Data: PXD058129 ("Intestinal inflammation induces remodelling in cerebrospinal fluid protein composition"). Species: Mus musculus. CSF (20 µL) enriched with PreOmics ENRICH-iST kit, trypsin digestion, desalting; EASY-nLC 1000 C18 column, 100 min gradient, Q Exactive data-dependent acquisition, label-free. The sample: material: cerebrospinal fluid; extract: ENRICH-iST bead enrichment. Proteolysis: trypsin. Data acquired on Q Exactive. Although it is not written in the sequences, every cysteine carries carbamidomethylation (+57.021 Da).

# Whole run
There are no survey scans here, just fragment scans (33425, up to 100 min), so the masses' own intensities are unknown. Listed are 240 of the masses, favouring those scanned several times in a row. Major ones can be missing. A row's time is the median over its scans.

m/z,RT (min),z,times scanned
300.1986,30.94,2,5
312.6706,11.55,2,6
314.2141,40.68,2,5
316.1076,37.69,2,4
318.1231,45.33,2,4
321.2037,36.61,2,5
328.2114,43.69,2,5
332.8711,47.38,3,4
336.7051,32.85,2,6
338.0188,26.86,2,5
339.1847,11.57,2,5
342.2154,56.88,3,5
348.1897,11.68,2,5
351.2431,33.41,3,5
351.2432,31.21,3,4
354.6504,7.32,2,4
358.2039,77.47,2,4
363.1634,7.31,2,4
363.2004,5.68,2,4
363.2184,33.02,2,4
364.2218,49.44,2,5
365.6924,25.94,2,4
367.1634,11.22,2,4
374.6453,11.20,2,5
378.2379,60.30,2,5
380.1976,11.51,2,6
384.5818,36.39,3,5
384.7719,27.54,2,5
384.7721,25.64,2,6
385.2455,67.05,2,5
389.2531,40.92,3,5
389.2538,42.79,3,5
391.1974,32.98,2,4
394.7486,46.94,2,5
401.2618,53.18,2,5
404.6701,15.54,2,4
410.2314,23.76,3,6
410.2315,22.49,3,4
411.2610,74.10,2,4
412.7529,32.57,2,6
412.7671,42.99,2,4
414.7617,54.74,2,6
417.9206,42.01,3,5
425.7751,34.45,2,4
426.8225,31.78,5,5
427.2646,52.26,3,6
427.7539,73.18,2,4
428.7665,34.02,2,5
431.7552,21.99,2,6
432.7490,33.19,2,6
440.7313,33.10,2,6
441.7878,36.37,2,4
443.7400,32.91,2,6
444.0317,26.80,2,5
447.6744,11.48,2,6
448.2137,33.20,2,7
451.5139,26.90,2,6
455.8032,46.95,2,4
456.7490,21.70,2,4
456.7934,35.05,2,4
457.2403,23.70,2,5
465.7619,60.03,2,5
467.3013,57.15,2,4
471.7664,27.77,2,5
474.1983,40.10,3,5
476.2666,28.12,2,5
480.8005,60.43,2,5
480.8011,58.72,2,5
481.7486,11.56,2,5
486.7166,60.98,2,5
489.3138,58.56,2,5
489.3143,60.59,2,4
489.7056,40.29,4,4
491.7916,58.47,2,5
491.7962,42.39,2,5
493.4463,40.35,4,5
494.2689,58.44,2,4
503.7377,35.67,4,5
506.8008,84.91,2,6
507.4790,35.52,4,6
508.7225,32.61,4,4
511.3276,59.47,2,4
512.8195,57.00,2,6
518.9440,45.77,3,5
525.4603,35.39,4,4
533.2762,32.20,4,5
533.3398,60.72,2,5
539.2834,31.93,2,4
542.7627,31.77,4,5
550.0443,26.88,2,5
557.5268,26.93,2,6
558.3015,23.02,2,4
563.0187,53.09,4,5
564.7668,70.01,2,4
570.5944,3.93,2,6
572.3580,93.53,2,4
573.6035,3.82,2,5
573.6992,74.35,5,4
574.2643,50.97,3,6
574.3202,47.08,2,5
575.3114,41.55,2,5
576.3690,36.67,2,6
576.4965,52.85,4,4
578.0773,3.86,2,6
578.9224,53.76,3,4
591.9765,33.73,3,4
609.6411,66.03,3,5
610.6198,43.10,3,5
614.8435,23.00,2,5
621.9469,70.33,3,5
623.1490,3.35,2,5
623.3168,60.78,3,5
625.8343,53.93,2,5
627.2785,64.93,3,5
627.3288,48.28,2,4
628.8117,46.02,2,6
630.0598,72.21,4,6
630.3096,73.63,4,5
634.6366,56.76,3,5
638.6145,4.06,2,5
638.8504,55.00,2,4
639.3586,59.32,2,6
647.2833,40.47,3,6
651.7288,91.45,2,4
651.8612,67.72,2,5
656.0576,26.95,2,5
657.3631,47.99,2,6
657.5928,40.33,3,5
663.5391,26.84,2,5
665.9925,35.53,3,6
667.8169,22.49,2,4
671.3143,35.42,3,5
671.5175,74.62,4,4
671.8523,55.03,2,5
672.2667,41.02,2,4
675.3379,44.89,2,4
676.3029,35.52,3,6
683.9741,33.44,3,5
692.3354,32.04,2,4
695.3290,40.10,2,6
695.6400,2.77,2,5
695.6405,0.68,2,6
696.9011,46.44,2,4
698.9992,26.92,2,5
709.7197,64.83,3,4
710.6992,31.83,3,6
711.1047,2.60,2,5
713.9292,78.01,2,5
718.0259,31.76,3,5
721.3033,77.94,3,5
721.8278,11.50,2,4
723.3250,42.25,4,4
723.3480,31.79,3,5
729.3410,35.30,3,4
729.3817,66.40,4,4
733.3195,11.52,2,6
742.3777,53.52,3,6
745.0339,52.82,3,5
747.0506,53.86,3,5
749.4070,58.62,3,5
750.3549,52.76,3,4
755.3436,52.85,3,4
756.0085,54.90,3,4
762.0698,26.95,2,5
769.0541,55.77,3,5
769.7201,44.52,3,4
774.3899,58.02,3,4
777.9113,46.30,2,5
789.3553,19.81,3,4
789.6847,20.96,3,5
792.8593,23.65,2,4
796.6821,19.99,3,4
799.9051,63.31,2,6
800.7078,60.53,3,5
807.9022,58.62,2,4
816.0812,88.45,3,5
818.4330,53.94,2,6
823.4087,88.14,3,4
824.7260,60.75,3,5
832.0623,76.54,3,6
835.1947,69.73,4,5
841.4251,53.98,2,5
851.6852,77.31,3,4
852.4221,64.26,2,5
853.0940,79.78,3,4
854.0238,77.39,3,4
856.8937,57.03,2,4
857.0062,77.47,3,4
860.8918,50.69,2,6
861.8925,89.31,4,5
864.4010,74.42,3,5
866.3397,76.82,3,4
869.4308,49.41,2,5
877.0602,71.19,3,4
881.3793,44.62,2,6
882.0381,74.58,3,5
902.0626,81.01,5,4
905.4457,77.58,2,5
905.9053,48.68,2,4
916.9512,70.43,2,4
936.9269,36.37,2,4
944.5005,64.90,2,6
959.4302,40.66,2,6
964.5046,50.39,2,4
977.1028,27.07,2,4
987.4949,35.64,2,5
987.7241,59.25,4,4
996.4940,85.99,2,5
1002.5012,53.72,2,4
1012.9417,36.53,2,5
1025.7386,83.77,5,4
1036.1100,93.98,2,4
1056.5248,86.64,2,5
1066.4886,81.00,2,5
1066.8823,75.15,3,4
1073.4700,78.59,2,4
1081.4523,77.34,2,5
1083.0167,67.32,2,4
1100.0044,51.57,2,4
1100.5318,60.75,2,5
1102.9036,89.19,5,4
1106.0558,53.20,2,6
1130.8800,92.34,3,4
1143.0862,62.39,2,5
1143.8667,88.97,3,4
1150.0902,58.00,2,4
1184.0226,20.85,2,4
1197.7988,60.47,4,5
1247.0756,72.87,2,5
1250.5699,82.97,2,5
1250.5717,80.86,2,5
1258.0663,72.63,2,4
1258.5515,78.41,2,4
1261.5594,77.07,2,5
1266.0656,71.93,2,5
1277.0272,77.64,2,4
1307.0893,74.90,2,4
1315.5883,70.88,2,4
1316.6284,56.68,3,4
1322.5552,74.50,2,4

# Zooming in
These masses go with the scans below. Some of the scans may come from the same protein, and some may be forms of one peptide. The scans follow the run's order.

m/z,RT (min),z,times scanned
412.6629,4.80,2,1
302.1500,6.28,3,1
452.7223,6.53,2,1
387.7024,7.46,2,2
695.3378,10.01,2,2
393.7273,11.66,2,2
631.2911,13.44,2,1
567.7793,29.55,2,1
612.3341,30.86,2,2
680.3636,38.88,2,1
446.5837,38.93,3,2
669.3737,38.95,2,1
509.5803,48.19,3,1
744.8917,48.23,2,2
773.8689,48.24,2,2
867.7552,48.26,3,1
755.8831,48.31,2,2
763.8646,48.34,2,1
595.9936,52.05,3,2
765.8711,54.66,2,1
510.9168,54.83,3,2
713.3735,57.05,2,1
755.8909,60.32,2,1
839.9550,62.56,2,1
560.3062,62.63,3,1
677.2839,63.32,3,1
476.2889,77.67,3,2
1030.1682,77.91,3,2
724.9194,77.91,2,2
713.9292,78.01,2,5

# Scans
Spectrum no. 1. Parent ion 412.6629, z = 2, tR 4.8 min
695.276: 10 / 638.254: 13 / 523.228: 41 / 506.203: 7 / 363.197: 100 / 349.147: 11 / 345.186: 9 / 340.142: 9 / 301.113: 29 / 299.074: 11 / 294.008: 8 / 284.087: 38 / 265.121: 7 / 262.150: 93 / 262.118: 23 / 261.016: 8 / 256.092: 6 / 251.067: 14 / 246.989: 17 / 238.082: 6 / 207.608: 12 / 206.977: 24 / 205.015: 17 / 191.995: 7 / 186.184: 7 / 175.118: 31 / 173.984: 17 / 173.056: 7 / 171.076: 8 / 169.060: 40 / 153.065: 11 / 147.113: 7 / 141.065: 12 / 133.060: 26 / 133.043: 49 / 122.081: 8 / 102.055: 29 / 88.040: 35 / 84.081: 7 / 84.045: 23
Top candidate: EGDCTSR
P(correct): 0.99
From: Angiotensinogen (Agt, P11859)
Assigned peaks:
175.118	y1
262.150	y2
363.197	y3
523.228	y4
262.118	y4^2
638.254	y5
695.276	y6
345.186	y3-18
506.203	y4-17
169.060	b2-18
284.087	b3-18
102.055	a1
173.056	internal GD
84.045	E-18 immonium
88.040	D immonium
133.043	C(cam) immonium

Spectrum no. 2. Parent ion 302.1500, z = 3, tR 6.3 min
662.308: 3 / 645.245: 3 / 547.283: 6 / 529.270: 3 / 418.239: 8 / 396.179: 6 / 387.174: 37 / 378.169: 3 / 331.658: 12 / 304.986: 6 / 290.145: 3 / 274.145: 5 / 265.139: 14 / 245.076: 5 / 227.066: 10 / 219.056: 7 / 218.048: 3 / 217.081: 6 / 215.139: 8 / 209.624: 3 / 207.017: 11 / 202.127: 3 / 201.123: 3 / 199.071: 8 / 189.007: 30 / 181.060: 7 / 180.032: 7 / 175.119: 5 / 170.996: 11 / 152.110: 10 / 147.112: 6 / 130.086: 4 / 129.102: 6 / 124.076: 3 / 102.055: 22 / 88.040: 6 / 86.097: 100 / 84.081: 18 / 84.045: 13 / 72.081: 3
Top candidate: LEDEDRK
P(correct): 0.99
From: Angiotensinogen (Agt, P11859)
Assigned peaks:
147.112	y1
152.110	y2^2
418.239	y3
209.624	y3^2
547.283	y4
274.145	y4^2
662.308	y5
331.658	y5^2
396.179	y6^2
129.102	y1-18
130.086	y1-17
529.270	y4-18
265.139	y4-18^2
387.174	y6-18^2
215.139	a2
217.081	internal ED-28
227.066	internal ED-18
245.076	internal ED
84.045	E-18 immonium
84.081	K-17 immonium
86.097	L/I immonium
88.040	D immonium
102.055	E immonium

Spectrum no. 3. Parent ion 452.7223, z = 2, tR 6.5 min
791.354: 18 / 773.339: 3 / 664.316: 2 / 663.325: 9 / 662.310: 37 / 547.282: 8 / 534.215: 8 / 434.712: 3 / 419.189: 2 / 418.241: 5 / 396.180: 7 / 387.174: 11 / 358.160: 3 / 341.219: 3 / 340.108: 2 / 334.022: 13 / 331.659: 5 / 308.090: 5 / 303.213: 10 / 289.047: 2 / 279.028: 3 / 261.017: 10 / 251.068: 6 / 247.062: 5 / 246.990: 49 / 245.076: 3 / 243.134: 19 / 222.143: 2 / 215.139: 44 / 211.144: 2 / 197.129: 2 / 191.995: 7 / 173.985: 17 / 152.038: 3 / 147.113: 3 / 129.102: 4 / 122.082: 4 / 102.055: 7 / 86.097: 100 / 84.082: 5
Same neutral mass as scan 2, in a different charge state and at about the same time. The peaks in common include that scan's y1, y3, y4, y5, y5^2 and y6^2.
Top candidate: LEDEDRK
P(correct): 0.99
From: Angiotensinogen (Agt, P11859)
Assigned peaks:
147.113	y1
303.213	y2
418.241	y3
547.282	y4
662.310	y5
331.659	y5^2
791.354	y6
396.180	y6^2
243.134	b2
358.160	b3
129.102	y1-18
773.339	y6-18
387.174	y6-18^2
215.139	a2
245.076	internal ED
84.082	K-17 immonium
86.097	L/I immonium
102.055	E immonium

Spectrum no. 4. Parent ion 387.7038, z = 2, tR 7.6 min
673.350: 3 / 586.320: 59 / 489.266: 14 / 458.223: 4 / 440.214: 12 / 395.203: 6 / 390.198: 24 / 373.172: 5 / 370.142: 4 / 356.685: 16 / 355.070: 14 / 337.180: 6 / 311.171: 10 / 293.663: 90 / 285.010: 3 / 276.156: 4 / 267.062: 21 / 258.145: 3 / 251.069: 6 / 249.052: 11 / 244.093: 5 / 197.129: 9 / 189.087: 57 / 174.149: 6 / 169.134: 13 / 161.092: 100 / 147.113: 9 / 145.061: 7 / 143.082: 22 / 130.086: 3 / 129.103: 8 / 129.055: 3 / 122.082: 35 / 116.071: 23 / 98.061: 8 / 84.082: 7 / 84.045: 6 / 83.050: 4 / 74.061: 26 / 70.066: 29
Top candidate: TSPVNEK
P(correct): 0.99
From: Angiotensinogen (Agt, P11859)
Assigned peaks:
147.113	y1
276.156	y2
390.198	y3
489.266	y4
586.320	y5
293.663	y5^2
673.350	y6
337.180	y6^2
189.087	b2
129.103	y1-18
130.086	y1-17
373.172	y3-17
74.061	a1
161.092	a2
258.145	a3
169.134	internal PV-28
197.129	internal PV
244.093	internal NE
311.171	internal PVN
440.214	internal PVNE
70.066	P immonium
84.045	E-18 immonium
84.082	K-17 immonium

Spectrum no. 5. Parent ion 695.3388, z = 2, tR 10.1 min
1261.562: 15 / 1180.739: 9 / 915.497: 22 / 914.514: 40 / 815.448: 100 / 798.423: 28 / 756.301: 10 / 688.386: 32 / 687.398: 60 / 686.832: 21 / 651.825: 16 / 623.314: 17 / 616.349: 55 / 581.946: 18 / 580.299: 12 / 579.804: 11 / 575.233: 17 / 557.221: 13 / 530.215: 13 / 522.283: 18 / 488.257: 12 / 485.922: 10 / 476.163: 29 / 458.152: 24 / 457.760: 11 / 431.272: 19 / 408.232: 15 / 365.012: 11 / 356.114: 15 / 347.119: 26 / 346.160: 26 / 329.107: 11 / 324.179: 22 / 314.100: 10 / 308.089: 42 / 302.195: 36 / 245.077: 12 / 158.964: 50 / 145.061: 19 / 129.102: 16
Top candidate: SGSDEVQAGQQRK
P(correct): 0.99
From: Complement C3 (C3, P01027)
Assigned peaks:
431.272	y3
616.349	y5
687.398	y6
815.448	y7
408.232	y7^2
914.514	y8
457.760	y8^2
522.283	y9^2
579.804	y10^2
623.314	y11^2
651.825	y12^2
145.061	b2
347.119	b4
476.163	b5
575.233	b6
129.102	y1-18
798.423	y7-17
329.107	b4-18
458.152	b5-18
557.221	b6-18
686.832	precursor-17^2
245.077	internal DE

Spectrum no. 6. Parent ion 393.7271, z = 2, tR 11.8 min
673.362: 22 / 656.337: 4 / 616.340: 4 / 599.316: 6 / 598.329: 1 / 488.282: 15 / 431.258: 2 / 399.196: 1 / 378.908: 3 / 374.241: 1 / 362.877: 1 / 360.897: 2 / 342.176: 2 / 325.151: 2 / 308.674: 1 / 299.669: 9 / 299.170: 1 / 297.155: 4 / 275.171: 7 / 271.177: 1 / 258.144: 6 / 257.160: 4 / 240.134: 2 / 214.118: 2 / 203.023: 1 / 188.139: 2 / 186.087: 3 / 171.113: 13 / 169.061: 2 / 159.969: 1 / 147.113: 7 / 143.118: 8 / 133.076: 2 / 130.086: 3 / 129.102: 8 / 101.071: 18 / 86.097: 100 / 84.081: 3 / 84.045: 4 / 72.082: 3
Top candidate: LGQGGVQK
P(correct): 0.99
From: Complement C3 (C3, P01027)
Assigned peaks:
147.113	y1
275.171	y2
374.241	y3
431.258	y4
488.282	y5
616.340	y6
308.674	y6^2
673.362	y7
171.113	b2
299.170	b3
129.102	y1-18
130.086	y1-17
257.160	y2-18
258.144	y2-17
599.316	y6-17
656.337	y7-17
143.118	a2
271.177	a3
186.087	internal GQ
214.118	internal GGV
342.176	internal QGGV
72.082	V immonium
84.045	Q-17 immonium
84.081	K-17 immonium
86.097	L/I immonium
101.071	Q immonium

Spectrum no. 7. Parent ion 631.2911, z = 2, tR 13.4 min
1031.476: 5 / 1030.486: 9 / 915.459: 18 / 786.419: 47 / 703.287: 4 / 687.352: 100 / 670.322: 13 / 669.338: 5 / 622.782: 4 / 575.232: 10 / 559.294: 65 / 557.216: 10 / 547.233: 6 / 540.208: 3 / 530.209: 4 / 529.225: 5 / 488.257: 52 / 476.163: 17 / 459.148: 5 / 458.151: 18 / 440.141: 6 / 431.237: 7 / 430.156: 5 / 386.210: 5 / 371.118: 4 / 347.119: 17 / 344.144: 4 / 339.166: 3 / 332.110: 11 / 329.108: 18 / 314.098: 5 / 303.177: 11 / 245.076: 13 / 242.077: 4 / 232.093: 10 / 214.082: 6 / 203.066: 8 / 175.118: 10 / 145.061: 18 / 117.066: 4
Compared with scan 5, the neutral mass is about 128.10 Da lighter. Recurring here: that scan's b2, b4, b5 and b6. Shifted by that mass: scan 5's y3 to 303.177 (y2 here), y5 to 488.257 (y4 here), y6 to 559.294 (y5 here), y7 to 687.352 (y6 here), y8 to 786.419 (y7 here).
Top candidate: SGSDEVQAGQQR
P(correct): 0.99
From: Complement C3 (C3, P01027)
Assigned peaks:
175.118	y1
303.177	y2
431.237	y3
488.257	y4
559.294	y5
687.352	y6
786.419	y7
915.459	y8
1030.486	y9
145.061	b2
232.093	b3
347.119	b4
476.163	b5
575.232	b6
703.287	b7
670.322	y6-17
214.082	b3-18
329.108	b4-18
458.151	b5-18
557.216	b6-18
117.066	a2
547.233	a6
622.782	precursor-17^2
203.066	internal SD
245.076	internal DE
314.098	internal SDE-18
332.110	internal SDE
344.144	internal DEV

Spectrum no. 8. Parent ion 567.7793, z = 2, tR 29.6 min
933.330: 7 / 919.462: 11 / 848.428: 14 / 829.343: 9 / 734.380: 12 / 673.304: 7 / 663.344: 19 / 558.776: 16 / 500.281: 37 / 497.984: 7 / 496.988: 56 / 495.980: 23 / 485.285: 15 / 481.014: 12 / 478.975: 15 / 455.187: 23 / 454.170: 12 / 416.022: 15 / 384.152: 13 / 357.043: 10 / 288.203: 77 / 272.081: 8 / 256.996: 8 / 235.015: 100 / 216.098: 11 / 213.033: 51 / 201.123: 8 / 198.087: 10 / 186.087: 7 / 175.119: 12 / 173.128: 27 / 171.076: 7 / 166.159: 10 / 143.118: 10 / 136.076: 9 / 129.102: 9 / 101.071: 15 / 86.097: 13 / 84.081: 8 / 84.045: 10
Top candidate: QSANAYPDLR
P(correct): 0.99
From: Vitamin K-dependent protein S (Pros1, Q08761)
Assigned peaks:
175.119	y1
288.203	y2
500.281	y4
663.344	y5
734.380	y6
848.428	y7
919.462	y8
216.098	b2
198.087	b2-18
384.152	b4-17
455.187	b5-17
829.343	b8-18
101.071	a1
558.776	precursor-18^2
186.087	internal AN
84.045	Q-17 immonium
86.097	L/I immonium
136.076	Y immonium

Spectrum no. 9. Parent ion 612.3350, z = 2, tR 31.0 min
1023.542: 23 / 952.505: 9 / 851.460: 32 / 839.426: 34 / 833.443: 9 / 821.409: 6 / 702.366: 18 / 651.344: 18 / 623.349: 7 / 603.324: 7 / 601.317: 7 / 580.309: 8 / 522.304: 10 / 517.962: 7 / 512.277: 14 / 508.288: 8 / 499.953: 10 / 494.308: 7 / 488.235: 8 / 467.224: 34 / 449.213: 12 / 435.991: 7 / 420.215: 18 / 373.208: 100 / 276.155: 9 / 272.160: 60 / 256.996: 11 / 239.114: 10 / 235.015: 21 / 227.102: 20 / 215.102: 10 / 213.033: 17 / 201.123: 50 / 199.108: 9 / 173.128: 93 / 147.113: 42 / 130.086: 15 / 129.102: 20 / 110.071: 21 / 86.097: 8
Top candidate: TVAIHTLDPEK
P(correct): 0.99
From: Complement C3 (C3, P01027)
Assigned peaks:
147.113	y1
276.155	y2
373.208	y3
488.235	y4
601.317	y5
702.366	y6
839.426	y7
420.215	y7^2
952.505	y8
1023.542	y9
512.277	y9^2
201.123	b2
272.160	b3
522.304	b5
623.349	b6
851.460	b8
129.102	y1-18
130.086	y1-17
821.409	y7-18
833.443	b8-18
173.128	a2
494.308	a5
603.324	precursor-18^2
199.108	internal PE-28
227.102	internal PE
239.114	internal HT
467.224	internal HTLD
86.097	L/I immonium
110.071	H immonium

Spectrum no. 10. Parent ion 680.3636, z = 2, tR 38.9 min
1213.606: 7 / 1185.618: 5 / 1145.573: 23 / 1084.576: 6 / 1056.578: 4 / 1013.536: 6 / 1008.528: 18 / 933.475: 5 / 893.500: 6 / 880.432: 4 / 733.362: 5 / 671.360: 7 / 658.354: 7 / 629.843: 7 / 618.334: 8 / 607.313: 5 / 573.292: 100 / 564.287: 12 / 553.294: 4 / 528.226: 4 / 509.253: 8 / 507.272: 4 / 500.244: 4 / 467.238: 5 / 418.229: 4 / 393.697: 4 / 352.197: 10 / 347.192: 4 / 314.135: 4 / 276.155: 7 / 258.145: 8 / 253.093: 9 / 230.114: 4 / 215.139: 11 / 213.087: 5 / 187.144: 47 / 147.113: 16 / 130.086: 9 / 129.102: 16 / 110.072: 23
Top candidate: unassigned

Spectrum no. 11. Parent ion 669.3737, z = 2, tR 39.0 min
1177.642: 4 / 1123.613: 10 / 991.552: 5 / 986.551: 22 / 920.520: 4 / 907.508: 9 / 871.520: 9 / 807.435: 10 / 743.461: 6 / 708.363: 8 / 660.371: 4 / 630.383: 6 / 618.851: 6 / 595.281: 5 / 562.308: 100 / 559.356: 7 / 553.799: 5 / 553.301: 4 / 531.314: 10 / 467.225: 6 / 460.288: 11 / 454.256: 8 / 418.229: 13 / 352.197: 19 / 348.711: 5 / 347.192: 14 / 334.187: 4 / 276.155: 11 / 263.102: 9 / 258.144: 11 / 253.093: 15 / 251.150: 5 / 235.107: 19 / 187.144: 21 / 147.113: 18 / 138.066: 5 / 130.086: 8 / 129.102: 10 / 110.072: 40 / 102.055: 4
Top candidate: TLHDQLVLAAEK
P(correct): 0.99
From: Angiotensinogen (Agt, P11859)
Assigned peaks:
147.113	y1
276.155	y2
347.192	y3
418.229	y4
531.314	y5
630.383	y6
743.461	y7
871.520	y8
986.551	y9
1123.613	y10
562.308	y10^2
618.851	y11^2
352.197	b3
467.225	b4
595.281	b5
708.363	b6
807.435	b7
920.520	b8
991.552	b9
129.102	y1-18
130.086	y1-17
258.144	y2-18
553.301	y10-18^2
553.799	y10-17^2
334.187	b3-18
187.144	a2
660.371	precursor-18^2
251.150	internal LH
253.093	internal HD
102.055	E immonium
110.072	H immonium
Probable second peptide in the scan: DFASCHLAQAPNHVVVSR [z=3] - b2 263.102, y4 460.288, y5 559.356, y8 907.508, y11 1177.642

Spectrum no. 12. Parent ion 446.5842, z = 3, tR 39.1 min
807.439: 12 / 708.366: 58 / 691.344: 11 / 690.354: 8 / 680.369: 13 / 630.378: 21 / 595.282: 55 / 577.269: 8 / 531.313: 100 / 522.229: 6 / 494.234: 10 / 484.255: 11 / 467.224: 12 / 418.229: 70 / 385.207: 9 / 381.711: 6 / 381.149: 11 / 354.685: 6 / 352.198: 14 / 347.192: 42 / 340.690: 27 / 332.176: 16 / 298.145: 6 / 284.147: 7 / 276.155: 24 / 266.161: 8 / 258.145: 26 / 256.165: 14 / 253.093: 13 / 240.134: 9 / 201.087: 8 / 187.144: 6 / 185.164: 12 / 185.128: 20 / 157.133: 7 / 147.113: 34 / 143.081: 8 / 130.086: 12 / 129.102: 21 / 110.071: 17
The same neutral mass as scan 11, at another charge and at about the same time. Recurring here: scan 11's b6, b7, y1, y2, y3, y4, y5 and y6.
Top candidate: TLHDQLVLAAEK
P(correct): 0.99
From: Angiotensinogen (Agt, P11859)
Assigned peaks:
147.113	y1
276.155	y2
347.192	y3
418.229	y4
531.313	y5
266.161	y5^2
630.378	y6
352.198	b3
467.224	b4
595.282	b5
298.145	b5^2
708.366	b6
354.685	b6^2
807.439	b7
129.102	y1-18
130.086	y1-17
258.145	y2-18
577.269	b5-18
690.354	b6-18
691.344	b6-17
187.144	a2
680.369	a6
143.081	internal AA
157.133	internal LA-28
185.128	internal LA
201.087	internal AE
253.093	internal HD
256.165	internal LAA
381.149	internal HDQ
385.207	internal LAAE
494.234	internal LHDQ
110.071	H immonium

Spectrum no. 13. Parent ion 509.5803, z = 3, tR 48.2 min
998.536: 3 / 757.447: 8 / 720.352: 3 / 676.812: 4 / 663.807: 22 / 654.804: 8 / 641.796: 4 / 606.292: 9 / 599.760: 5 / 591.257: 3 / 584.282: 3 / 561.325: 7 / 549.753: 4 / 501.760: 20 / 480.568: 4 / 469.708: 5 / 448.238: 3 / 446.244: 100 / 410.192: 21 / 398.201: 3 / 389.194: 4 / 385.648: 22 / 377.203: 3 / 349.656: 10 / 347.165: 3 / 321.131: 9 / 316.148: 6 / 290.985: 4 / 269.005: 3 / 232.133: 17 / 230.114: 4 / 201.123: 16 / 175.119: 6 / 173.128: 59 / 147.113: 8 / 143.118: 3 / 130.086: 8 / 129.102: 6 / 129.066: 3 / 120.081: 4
Top candidate: SLDLSTDPVLATEK plus a calcium ion in place of two protons (+37.947 Da), site not determined
P(correct): 0.90
From: Angiotensinogen (Agt, P11859)
Assigned peaks:
147.113	y1
377.203	y3
448.238	y4
561.325	y5
757.447	y7
549.753	y10^2
606.292	y11^2
663.807	y12^2
720.352	y13^2
480.568	y13^3
201.123	b2
316.148	b3
129.102	y1-18
130.086	y1-17
654.804	y12-18^2
173.128	a2

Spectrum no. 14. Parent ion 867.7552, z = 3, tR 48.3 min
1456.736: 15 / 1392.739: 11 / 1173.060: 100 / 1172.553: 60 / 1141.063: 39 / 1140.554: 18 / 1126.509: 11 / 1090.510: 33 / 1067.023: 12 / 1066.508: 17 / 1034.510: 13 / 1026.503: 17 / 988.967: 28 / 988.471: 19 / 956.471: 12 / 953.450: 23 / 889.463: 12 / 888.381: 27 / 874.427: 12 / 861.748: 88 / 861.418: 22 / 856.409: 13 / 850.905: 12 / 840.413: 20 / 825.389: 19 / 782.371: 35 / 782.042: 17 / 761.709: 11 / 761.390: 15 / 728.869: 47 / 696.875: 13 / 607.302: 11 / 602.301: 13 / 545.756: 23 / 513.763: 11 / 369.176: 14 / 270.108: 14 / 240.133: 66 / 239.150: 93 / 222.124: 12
Top candidate: QKPDGVFQEDGPVIHQEM(ox)IGGFR via the M+1 peak
P(correct): 0.90
From: Complement C3 (C3, P01027)
Assigned peaks:
825.389	y7
953.450	y8
1090.510	y9
545.756	y9^2
602.301	y10^2
1456.736	y13
728.869	y13^2
850.905	y15^2
988.471	y17^2
1066.508	y19^2
1172.553	y21^2
782.042	y21^3
761.390	y7-64
1026.503	y9-64
1392.739	y13-64
696.875	y13-64^2
956.471	y17-64^2
1034.510	y19-64^2
1140.554	y21-64^2
239.150	b2-18
240.133	b2-17
1126.509	b10-18
861.418	precursor-18^3
861.748	precursor-17^3
270.108	internal PDG
369.176	internal PDGV
782.371	y21^3 iso1
988.967	y17^2 iso1
1141.063	y21-64^2 iso1
1173.060	y21^2 iso1

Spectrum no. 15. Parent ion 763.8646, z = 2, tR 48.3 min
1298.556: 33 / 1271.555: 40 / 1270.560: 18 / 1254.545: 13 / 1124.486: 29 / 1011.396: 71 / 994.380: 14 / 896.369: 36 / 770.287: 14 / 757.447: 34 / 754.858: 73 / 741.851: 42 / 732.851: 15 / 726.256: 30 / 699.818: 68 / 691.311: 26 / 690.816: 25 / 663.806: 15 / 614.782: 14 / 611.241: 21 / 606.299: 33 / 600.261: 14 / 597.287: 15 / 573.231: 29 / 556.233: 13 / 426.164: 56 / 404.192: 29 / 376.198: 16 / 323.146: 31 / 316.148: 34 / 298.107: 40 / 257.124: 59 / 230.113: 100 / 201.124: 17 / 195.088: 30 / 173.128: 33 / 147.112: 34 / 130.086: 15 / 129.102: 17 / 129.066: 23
Top candidate: SLDLSTDPVLATEK plus a calcium ion in place of two protons (+37.947 Da), site not determined
P(correct): 0.25
From: Angiotensinogen (Agt, P11859), if the peptide is right
Assigned peaks:
147.112	y1
757.447	y7
606.299	y11^2
663.806	y12^2
201.124	b2
316.148	b3
770.287	b7
129.102	y1-18
130.086	y1-17
597.287	y11-18^2
173.128	a2
754.858	precursor-18^2

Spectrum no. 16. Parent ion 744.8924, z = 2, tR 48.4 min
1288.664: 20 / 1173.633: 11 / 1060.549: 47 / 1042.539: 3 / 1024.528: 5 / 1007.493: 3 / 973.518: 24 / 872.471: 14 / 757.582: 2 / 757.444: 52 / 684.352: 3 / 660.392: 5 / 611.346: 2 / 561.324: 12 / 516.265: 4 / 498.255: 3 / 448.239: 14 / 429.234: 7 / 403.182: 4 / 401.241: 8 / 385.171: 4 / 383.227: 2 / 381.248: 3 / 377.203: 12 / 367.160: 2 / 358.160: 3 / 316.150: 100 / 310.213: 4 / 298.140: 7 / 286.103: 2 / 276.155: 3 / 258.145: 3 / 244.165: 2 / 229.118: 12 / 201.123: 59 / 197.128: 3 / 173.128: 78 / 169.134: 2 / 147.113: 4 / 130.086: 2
Against scan 13, the neutral mass is about 37.95 Da lighter. Recurring here: that scan's b2, b3, y1, y3, y4, y5 and y7.
Top candidate: SLDLSTDPVLATEK
P(correct): 0.99
From: Angiotensinogen (Agt, P11859)
Assigned peaks:
147.113	y1
276.155	y2
377.203	y3
448.239	y4
561.324	y5
660.392	y6
757.444	y7
872.471	y8
973.518	y9
1060.549	y10
1173.633	y11
1288.664	y12
201.123	b2
316.150	b3
429.234	b4
516.265	b5
130.086	y1-17
258.145	y2-18
1042.539	y10-18
298.140	b3-18
498.255	b5-18
173.128	a2
401.241	a4
169.134	internal PV-28
197.128	internal PV
229.118	internal LD
310.213	internal PVL
381.248	internal PVLA

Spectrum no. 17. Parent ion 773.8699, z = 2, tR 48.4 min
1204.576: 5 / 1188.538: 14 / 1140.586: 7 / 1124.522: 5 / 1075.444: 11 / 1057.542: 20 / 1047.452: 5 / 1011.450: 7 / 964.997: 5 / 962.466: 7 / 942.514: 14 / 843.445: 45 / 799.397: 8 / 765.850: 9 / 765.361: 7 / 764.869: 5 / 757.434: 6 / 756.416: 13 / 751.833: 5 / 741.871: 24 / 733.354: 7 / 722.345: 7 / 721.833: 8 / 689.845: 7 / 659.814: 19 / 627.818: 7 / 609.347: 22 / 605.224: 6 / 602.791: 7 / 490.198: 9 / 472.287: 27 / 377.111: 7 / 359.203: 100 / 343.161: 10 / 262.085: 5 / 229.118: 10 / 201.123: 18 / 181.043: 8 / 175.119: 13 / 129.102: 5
Top candidate: DLNM(ox)DVSFHLPSR
P(correct): 0.99
From: Complement C3 (C3, P01027)
Assigned peaks:
175.119	y1
359.203	y3
472.287	y4
609.347	y5
756.416	y6
843.445	y7
942.514	y8
1057.542	y9
1204.576	y10
602.791	y10^2
659.814	y11^2
229.118	b2
343.161	b3
490.198	b4
605.224	b5
1075.444	b9
1188.538	b10
627.818	y11-64^2
1011.450	b9-64
201.123	a2
1047.452	a9
741.871	precursor-64^2
764.869	precursor-18^2
765.361	precursor-17^2
262.085	internal NM(ox)
377.111	internal NM(ox)D

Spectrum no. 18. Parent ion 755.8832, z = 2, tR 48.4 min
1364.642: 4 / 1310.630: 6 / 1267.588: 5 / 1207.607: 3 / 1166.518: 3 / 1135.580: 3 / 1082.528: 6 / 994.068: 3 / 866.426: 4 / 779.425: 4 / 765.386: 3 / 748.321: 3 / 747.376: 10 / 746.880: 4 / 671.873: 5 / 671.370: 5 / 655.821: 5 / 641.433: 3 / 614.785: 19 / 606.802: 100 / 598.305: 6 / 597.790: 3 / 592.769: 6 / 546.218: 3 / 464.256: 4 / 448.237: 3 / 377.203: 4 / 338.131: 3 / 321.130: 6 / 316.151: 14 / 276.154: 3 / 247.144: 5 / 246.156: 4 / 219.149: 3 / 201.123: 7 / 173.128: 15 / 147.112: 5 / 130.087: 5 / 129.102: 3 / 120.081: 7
Against scan 16, the neutral mass is about 21.98 Da heavier. The peaks in common include scan 16's b2, b3, y1, y2, y3 and y4. Shifted by that mass: scan 16's y10 to 1082.528, y12 to 1310.630.
Top candidate: SLDLSTDPVLATEK + a sodium ion in place of a proton (+21.982 Da) (site open)
P(correct): 0.90
From: Angiotensinogen (Agt, P11859)
Assigned peaks:
147.112	y1
276.154	y2
377.203	y3
448.237	y4
1082.528	y10
598.305	y11^2
1310.630	y12
655.821	y12^2
201.123	b2
316.151	b3
1364.642	b13
129.102	y1-18
130.087	y1-17
173.128	a2
746.880	precursor-18^2
747.376	precursor-17^2

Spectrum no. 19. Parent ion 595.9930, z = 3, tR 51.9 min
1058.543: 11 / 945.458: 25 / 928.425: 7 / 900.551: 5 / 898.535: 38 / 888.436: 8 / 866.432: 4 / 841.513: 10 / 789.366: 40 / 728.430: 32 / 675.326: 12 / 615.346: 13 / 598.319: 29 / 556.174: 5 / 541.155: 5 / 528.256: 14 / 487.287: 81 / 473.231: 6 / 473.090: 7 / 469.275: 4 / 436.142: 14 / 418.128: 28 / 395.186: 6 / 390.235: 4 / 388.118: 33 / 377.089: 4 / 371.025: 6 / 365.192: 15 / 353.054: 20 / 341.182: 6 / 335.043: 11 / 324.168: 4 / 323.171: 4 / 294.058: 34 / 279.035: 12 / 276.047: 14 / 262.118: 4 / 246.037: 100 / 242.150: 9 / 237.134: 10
Top candidate: VHQYFNVGLIQPGSVK
P(correct): 0.99
From: Complement C3 (C3, P01027)
Assigned peaks:
390.235	y4
487.287	y5
615.346	y6
728.430	y7
841.513	y8
898.535	y9
237.134	b2
365.192	b3
528.256	b4
675.326	b5
789.366	b6
395.186	b6^2
888.436	b7
945.458	b8
473.231	b8^2
1058.543	b9
469.275	y5-18
598.319	y6-17
928.425	b8-17
242.150	internal IQ
262.118	internal FN
341.182	internal PGSV

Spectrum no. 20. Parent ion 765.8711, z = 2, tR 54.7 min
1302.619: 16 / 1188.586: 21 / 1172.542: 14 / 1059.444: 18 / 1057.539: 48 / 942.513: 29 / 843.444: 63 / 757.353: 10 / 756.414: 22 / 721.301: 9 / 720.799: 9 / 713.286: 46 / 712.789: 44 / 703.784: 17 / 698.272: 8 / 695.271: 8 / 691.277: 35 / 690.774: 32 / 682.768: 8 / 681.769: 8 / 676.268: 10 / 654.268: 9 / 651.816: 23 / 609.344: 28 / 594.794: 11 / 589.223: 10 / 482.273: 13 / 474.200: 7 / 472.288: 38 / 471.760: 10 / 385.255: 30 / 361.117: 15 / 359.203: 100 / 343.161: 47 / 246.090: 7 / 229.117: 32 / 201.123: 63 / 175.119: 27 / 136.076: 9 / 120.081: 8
Relative to scan 17, the neutral mass is about 16.00 Da lighter. The peaks in common include scan 17's y1, y3, y4, y5, y6, y7, y8 and y9. Moved by the same mass: scan 17's b4 to 474.200, b5 to 589.223, b9 to 1059.444, b10 to 1172.542, y10 to 1188.586.
Top candidate: DLNMDVSFHLPSR
P(correct): 0.99
From: Complement C3 (C3, P01027)
Assigned peaks:
175.119	y1
359.203	y3
472.288	y4
609.344	y5
756.414	y6
843.444	y7
942.513	y8
471.760	y8^2
1057.539	y9
1188.586	y10
594.794	y10^2
1302.619	y11
651.816	y11^2
229.117	b2
343.161	b3
474.200	b4
589.223	b5
1059.444	b9
1172.542	b10
201.123	a2
757.353	precursor-17^2
246.090	internal NM
361.117	internal NMD
120.081	F immonium

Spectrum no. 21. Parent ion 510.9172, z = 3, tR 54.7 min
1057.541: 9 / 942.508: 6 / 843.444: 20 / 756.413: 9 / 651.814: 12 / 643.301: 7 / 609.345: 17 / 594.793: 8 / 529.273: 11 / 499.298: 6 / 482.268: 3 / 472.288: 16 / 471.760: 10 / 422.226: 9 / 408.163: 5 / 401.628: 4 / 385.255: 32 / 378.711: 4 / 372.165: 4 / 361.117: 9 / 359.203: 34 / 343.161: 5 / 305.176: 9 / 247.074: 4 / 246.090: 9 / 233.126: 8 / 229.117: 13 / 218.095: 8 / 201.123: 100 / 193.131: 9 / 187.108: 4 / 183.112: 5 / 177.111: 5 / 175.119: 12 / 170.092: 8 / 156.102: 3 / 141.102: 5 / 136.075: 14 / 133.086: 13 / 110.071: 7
Same neutral mass as scan 20, in a different charge state and at about the same time. Recurring here: that scan's y5, y6, y7, y8, y8^2, y9, y10^2 and y11^2.
Top candidate: DLNMDVSFHLPSR
P(correct): 0.99
From: Complement C3 (C3, P01027)
Assigned peaks:
175.119	y1
359.203	y3
472.288	y4
609.345	y5
305.176	y5^2
756.413	y6
378.711	y6^2
843.444	y7
422.226	y7^2
942.508	y8
471.760	y8^2
1057.541	y9
529.273	y9^2
594.793	y10^2
651.814	y11^2
229.117	b2
343.161	b3
643.301	y11-17^2
201.123	a2
187.108	internal VS
218.095	internal NM-28
246.090	internal NM
247.074	internal MD
361.117	internal NMD
372.165	internal SFH
110.071	H immonium

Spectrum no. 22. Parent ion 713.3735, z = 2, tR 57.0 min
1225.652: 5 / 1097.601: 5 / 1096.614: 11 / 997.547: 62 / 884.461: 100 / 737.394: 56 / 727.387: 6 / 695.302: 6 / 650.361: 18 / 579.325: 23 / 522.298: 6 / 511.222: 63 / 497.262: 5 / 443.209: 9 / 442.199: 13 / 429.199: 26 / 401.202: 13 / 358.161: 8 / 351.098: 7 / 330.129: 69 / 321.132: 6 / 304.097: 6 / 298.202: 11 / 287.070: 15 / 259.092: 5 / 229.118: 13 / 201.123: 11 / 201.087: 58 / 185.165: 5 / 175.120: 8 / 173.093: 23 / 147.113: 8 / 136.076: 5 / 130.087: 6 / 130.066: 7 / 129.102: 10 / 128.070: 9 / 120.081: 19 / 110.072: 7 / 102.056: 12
Top candidate: AEEVLFSAGTFVR
P(correct): 0.99
From: Retinoic acid receptor responder protein 2 (Rarres2, Q9DD06)
Assigned peaks:
175.120	y1
522.298	y4
579.325	y5
650.361	y6
737.394	y7
884.461	y8
997.547	y9
1096.614	y10
1225.652	y11
201.087	b2
330.129	b3
429.199	b4
173.093	a2
401.202	a4
201.123	internal EV-28
229.118	internal EV
259.092	internal EE
358.161	internal EEV
102.056	E immonium
120.081	F immonium

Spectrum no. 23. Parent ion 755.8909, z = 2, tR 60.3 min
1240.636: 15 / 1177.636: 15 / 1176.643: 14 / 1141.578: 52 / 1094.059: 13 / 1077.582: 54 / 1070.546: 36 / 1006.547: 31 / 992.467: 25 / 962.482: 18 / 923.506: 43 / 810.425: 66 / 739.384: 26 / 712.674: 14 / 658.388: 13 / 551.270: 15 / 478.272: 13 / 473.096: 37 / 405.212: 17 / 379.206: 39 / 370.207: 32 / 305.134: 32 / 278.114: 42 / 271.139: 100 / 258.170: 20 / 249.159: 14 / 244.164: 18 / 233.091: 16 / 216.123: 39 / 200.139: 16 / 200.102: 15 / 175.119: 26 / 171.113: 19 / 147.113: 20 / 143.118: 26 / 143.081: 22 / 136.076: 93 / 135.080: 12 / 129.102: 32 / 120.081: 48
Top candidate: AAQVAM(ox)IANFVGFR
P(correct): 0.90
From: Angiotensinogen (Agt, P11859)
Assigned peaks:
175.119	y1
379.206	y3
478.272	y4
739.384	y6
810.425	y7
923.506	y8
1070.546	y9
1141.578	y10
1240.636	y11
143.081	b2
271.139	b3
370.207	b4
1006.547	y9-64
1077.582	y10-64
1176.643	y11-64
143.118	internal VA-28
171.113	internal VA
200.102	internal AQ
120.081	F immonium

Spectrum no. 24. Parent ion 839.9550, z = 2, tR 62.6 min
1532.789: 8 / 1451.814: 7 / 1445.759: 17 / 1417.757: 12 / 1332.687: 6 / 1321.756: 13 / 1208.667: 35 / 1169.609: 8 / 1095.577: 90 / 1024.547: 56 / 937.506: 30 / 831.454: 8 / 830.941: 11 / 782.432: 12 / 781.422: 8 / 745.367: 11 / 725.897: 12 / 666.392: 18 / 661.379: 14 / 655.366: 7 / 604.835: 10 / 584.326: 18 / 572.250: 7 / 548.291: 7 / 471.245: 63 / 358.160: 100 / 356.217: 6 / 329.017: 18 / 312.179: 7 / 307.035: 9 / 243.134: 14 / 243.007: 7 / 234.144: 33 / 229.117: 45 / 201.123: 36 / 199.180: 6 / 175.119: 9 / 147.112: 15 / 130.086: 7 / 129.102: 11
Top candidate: DLELLASGVDRYISK
P(correct): 0.99
From: Complement C3 (C3, P01027)
Assigned peaks:
147.112	y1
234.144	y2
666.392	y5
781.422	y6
937.506	y8
1024.547	y9
1095.577	y10
548.291	y10^2
1208.667	y11
604.835	y11^2
1321.756	y12
661.379	y12^2
725.897	y13^2
782.432	y14^2
229.117	b2
358.160	b3
471.245	b4
584.326	b5
655.366	b6
1169.609	b11
1332.687	b12
1445.759	b13
1532.789	b14
129.102	y1-18
130.086	y1-17
201.123	a2
1417.757	a13
830.941	precursor-18^2
243.134	internal LE
356.217	internal LEL

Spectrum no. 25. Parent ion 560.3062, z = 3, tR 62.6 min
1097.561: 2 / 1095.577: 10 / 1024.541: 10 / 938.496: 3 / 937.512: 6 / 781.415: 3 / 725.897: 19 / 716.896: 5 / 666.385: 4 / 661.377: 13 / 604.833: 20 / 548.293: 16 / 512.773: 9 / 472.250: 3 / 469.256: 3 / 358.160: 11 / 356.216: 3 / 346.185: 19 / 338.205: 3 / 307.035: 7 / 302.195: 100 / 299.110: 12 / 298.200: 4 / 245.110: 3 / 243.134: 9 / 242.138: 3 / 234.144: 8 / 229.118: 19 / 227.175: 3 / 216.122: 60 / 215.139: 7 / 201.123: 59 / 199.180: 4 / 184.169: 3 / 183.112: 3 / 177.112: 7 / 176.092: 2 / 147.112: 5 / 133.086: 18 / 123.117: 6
Same neutral mass as scan 24, in a different charge state and at about the same time. Recurring here: scan 24's y6, y8, y9, y10, y10^2, y11^2, y12^2 and y13^2.
Top candidate: DLELLASGVDRYISK
P(correct): 0.99
From: Complement C3 (C3, P01027)
Assigned peaks:
147.112	y1
234.144	y2
666.385	y5
781.415	y6
937.512	y8
469.256	y8^2
1024.541	y9
512.773	y9^2
1095.577	y10
548.293	y10^2
604.833	y11^2
661.377	y12^2
725.897	y13^2
229.118	b2
358.160	b3
716.896	y13-18^2
201.123	a2
199.180	internal LL-28
215.139	internal LE-28
227.175	internal LL
243.134	internal LE
338.205	internal LEL-18
356.216	internal LEL

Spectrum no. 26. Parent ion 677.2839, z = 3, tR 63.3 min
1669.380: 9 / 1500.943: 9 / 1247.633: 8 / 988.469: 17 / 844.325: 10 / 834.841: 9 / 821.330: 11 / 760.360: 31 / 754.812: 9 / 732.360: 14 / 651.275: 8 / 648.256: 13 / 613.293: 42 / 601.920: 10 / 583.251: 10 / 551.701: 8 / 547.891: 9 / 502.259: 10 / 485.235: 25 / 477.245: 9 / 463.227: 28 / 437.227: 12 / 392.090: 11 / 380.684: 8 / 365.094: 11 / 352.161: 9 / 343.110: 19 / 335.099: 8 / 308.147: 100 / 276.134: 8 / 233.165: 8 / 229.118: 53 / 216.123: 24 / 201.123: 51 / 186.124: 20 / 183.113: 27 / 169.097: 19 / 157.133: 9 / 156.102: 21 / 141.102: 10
Top candidate: none found

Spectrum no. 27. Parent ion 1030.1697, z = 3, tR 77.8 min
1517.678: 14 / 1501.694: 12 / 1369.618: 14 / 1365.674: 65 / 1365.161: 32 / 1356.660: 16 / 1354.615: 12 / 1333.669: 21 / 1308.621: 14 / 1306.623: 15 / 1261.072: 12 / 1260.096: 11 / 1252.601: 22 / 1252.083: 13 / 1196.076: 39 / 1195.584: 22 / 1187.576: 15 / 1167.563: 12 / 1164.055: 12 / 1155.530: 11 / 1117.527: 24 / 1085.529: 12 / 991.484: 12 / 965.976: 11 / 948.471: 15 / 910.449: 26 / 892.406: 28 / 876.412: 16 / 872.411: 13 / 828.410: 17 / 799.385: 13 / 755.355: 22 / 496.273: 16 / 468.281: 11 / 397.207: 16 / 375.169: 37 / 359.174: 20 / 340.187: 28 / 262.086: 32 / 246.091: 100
Top candidate: MNLPLEGVSTDSTLLFNTYVHFQGTM(ox)R via the M+1 peak
P(correct): 0.90
From: Angiotensinogen (Agt, P11859)
Assigned peaks:
755.355	y6
892.406	y7
991.484	y8
1369.618	y11
965.976	y16^2
1117.527	y19^2
1195.584	y21^2
1260.096	y22^2
1365.161	y24^2
910.449	y24^3
246.091	b2
359.174	b3
828.410	y7-64
1085.529	y19-64^2
1356.660	y24-17^2
340.187	internal PLE
397.207	internal PLEG
496.273	internal PLEGV
1196.076	y21^2 iso1
1365.674	y24^2 iso1

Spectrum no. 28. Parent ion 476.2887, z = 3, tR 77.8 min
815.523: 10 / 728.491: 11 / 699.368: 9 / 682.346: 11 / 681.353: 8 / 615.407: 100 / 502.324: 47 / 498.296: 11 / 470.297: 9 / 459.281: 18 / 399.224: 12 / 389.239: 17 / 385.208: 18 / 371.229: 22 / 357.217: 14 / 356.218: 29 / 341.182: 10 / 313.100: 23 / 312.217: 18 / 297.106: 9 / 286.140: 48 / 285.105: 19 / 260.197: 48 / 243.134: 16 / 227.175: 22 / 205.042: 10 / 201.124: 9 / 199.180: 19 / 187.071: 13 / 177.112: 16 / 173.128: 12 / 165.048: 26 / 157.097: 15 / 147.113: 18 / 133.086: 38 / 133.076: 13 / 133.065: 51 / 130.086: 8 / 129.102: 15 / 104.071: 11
Top candidate: VGEVLNSILLELK
P(correct): 0.99
From: Angiotensinogen (Agt, P11859)
Assigned peaks:
147.113	y1
260.197	y2
389.239	y3
502.324	y4
615.407	y5
728.491	y6
815.523	y7
157.097	b2
286.140	b3
385.208	b4
498.296	b5
699.368	b7
130.086	y1-17
371.229	y3-18
681.353	b7-18
682.346	b7-17
129.102	a2
470.297	a5
173.128	internal SI-28
187.071	internal GE
199.180	internal IL-28
201.124	internal SI
227.175	internal IL
243.134	internal LE
356.218	internal LLE
399.224	internal GEVL

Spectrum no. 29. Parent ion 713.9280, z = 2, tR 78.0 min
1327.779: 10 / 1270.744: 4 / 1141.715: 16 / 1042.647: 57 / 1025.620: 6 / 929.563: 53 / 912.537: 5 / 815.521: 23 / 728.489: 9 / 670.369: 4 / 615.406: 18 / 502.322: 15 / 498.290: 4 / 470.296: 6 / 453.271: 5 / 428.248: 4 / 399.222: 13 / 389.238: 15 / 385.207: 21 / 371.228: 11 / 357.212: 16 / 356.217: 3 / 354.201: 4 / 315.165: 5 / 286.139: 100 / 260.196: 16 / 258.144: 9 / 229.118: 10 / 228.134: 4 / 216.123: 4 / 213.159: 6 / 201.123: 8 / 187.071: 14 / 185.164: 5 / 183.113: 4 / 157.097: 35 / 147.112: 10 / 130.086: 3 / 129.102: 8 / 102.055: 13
The same neutral mass as scan 28, at another charge and at about the same time. The peaks in common include scan 28's b5, y1, y2, y3, y4, y5, y6 and y7.
Top candidate: VGEVLNSILLELK
P(correct): 0.99
From: Angiotensinogen (Agt, P11859)
Assigned peaks:
147.112	y1
260.196	y2
389.238	y3
502.322	y4
615.406	y5
728.489	y6
815.521	y7
929.563	y8
1042.647	y9
1141.715	y10
1327.779	y12
157.097	b2
286.139	b3
385.207	b4
498.290	b5
130.086	y1-17
371.228	y3-18
912.537	y8-17
1025.620	y9-17
129.102	a2
258.144	a3
357.212	a4
470.296	a5
183.113	internal SI-18
185.164	internal VL-28
187.071	internal GE
201.123	internal SI
213.159	internal VL
228.134	internal LN
229.118	internal EV
315.165	internal LNS
356.217	internal LLE
399.222	internal GEVL
428.248	internal LNSI
102.055	E immonium

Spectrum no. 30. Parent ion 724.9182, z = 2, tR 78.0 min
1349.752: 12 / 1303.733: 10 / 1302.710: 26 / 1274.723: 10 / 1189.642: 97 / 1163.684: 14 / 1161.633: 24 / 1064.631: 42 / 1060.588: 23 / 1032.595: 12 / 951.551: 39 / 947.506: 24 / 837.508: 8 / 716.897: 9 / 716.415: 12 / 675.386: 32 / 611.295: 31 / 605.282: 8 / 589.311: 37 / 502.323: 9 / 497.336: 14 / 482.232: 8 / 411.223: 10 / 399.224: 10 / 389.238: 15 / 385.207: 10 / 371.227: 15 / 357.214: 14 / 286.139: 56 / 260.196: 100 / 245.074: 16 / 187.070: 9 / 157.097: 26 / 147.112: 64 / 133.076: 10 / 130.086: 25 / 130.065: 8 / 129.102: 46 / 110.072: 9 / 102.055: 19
Top candidate: no reliable match

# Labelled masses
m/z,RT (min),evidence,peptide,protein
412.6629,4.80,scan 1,EGDCTSR,Agt
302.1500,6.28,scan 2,LEDEDRK,Agt
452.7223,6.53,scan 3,LEDEDRK,Agt
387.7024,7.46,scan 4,TSPVNEK,Agt
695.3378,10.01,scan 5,SGSDEVQAGQQRK,C3
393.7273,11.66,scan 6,LGQGGVQK,C3
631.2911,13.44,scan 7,SGSDEVQAGQQR,C3
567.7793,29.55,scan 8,QSANAYPDLR,Pros1
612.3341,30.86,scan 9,TVAIHTLDPEK,C3
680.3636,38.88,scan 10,no label,-
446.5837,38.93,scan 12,TLHDQLVLAAEK,Agt
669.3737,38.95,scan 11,TLHDQLVLAAEK,Agt
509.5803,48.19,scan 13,"SLDLSTDPVLATEK, carrying a calcium ion in place of two protons (+37.947 Da) at an undetermined site",Agt
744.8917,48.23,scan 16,SLDLSTDPVLATEK,Agt
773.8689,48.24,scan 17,DLNM(ox)DVSFHLPSR,C3
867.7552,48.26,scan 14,QKPDGVFQEDGPVIHQEM(ox)IGGFR via the M+1 peak,C3
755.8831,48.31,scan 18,"SLDLSTDPVLATEK and a sodium ion in place of a proton (+21.982 Da), position not fixed by the fragments",Agt
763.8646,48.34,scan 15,SLDLSTDPVLATEK + a calcium ion in place of two protons (+37.947 Da) (site open) (only a guess),"Agt, if the peptide is right"
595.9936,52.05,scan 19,VHQYFNVGLIQPGSVK,C3
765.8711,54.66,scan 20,DLNMDVSFHLPSR,C3
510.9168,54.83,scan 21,DLNMDVSFHLPSR,C3
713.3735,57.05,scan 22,AEEVLFSAGTFVR,Rarres2
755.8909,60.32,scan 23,AAQVAM(ox)IANFVGFR,Agt
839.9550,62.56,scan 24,DLELLASGVDRYISK,C3
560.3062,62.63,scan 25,DLELLASGVDRYISK,C3
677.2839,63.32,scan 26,no label,-
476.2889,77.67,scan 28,VGEVLNSILLELK,Agt
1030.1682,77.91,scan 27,MNLPLEGVSTDSTLLFNTYVHFQGTM(ox)R via the M+1 peak,Agt
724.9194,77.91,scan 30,no label,-
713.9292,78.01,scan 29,VGEVLNSILLELK,Agt

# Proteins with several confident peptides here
- Scans 1, 2, 3, 4, 11, 12, 13, 16, 18, 23, 27, 28 and 29: 8 peptides of Angiotensinogen (Agt, P11859). These scans cover residues 67-92, 94-107, 158-164, 228-241, 254-280 and 412-424 of its 477 residues. Scan 15 may belong here too.
- Scans 5, 6, 7, 9, 14, 17, 19, 20, 21, 24 and 25: 8 peptides of Complement C3 (C3, P01027). These scans cover residues 941-959, 1112-1134, 1291-1303, 1417-1431, 1463-1478 and 1571-1583 of its 1663 residues.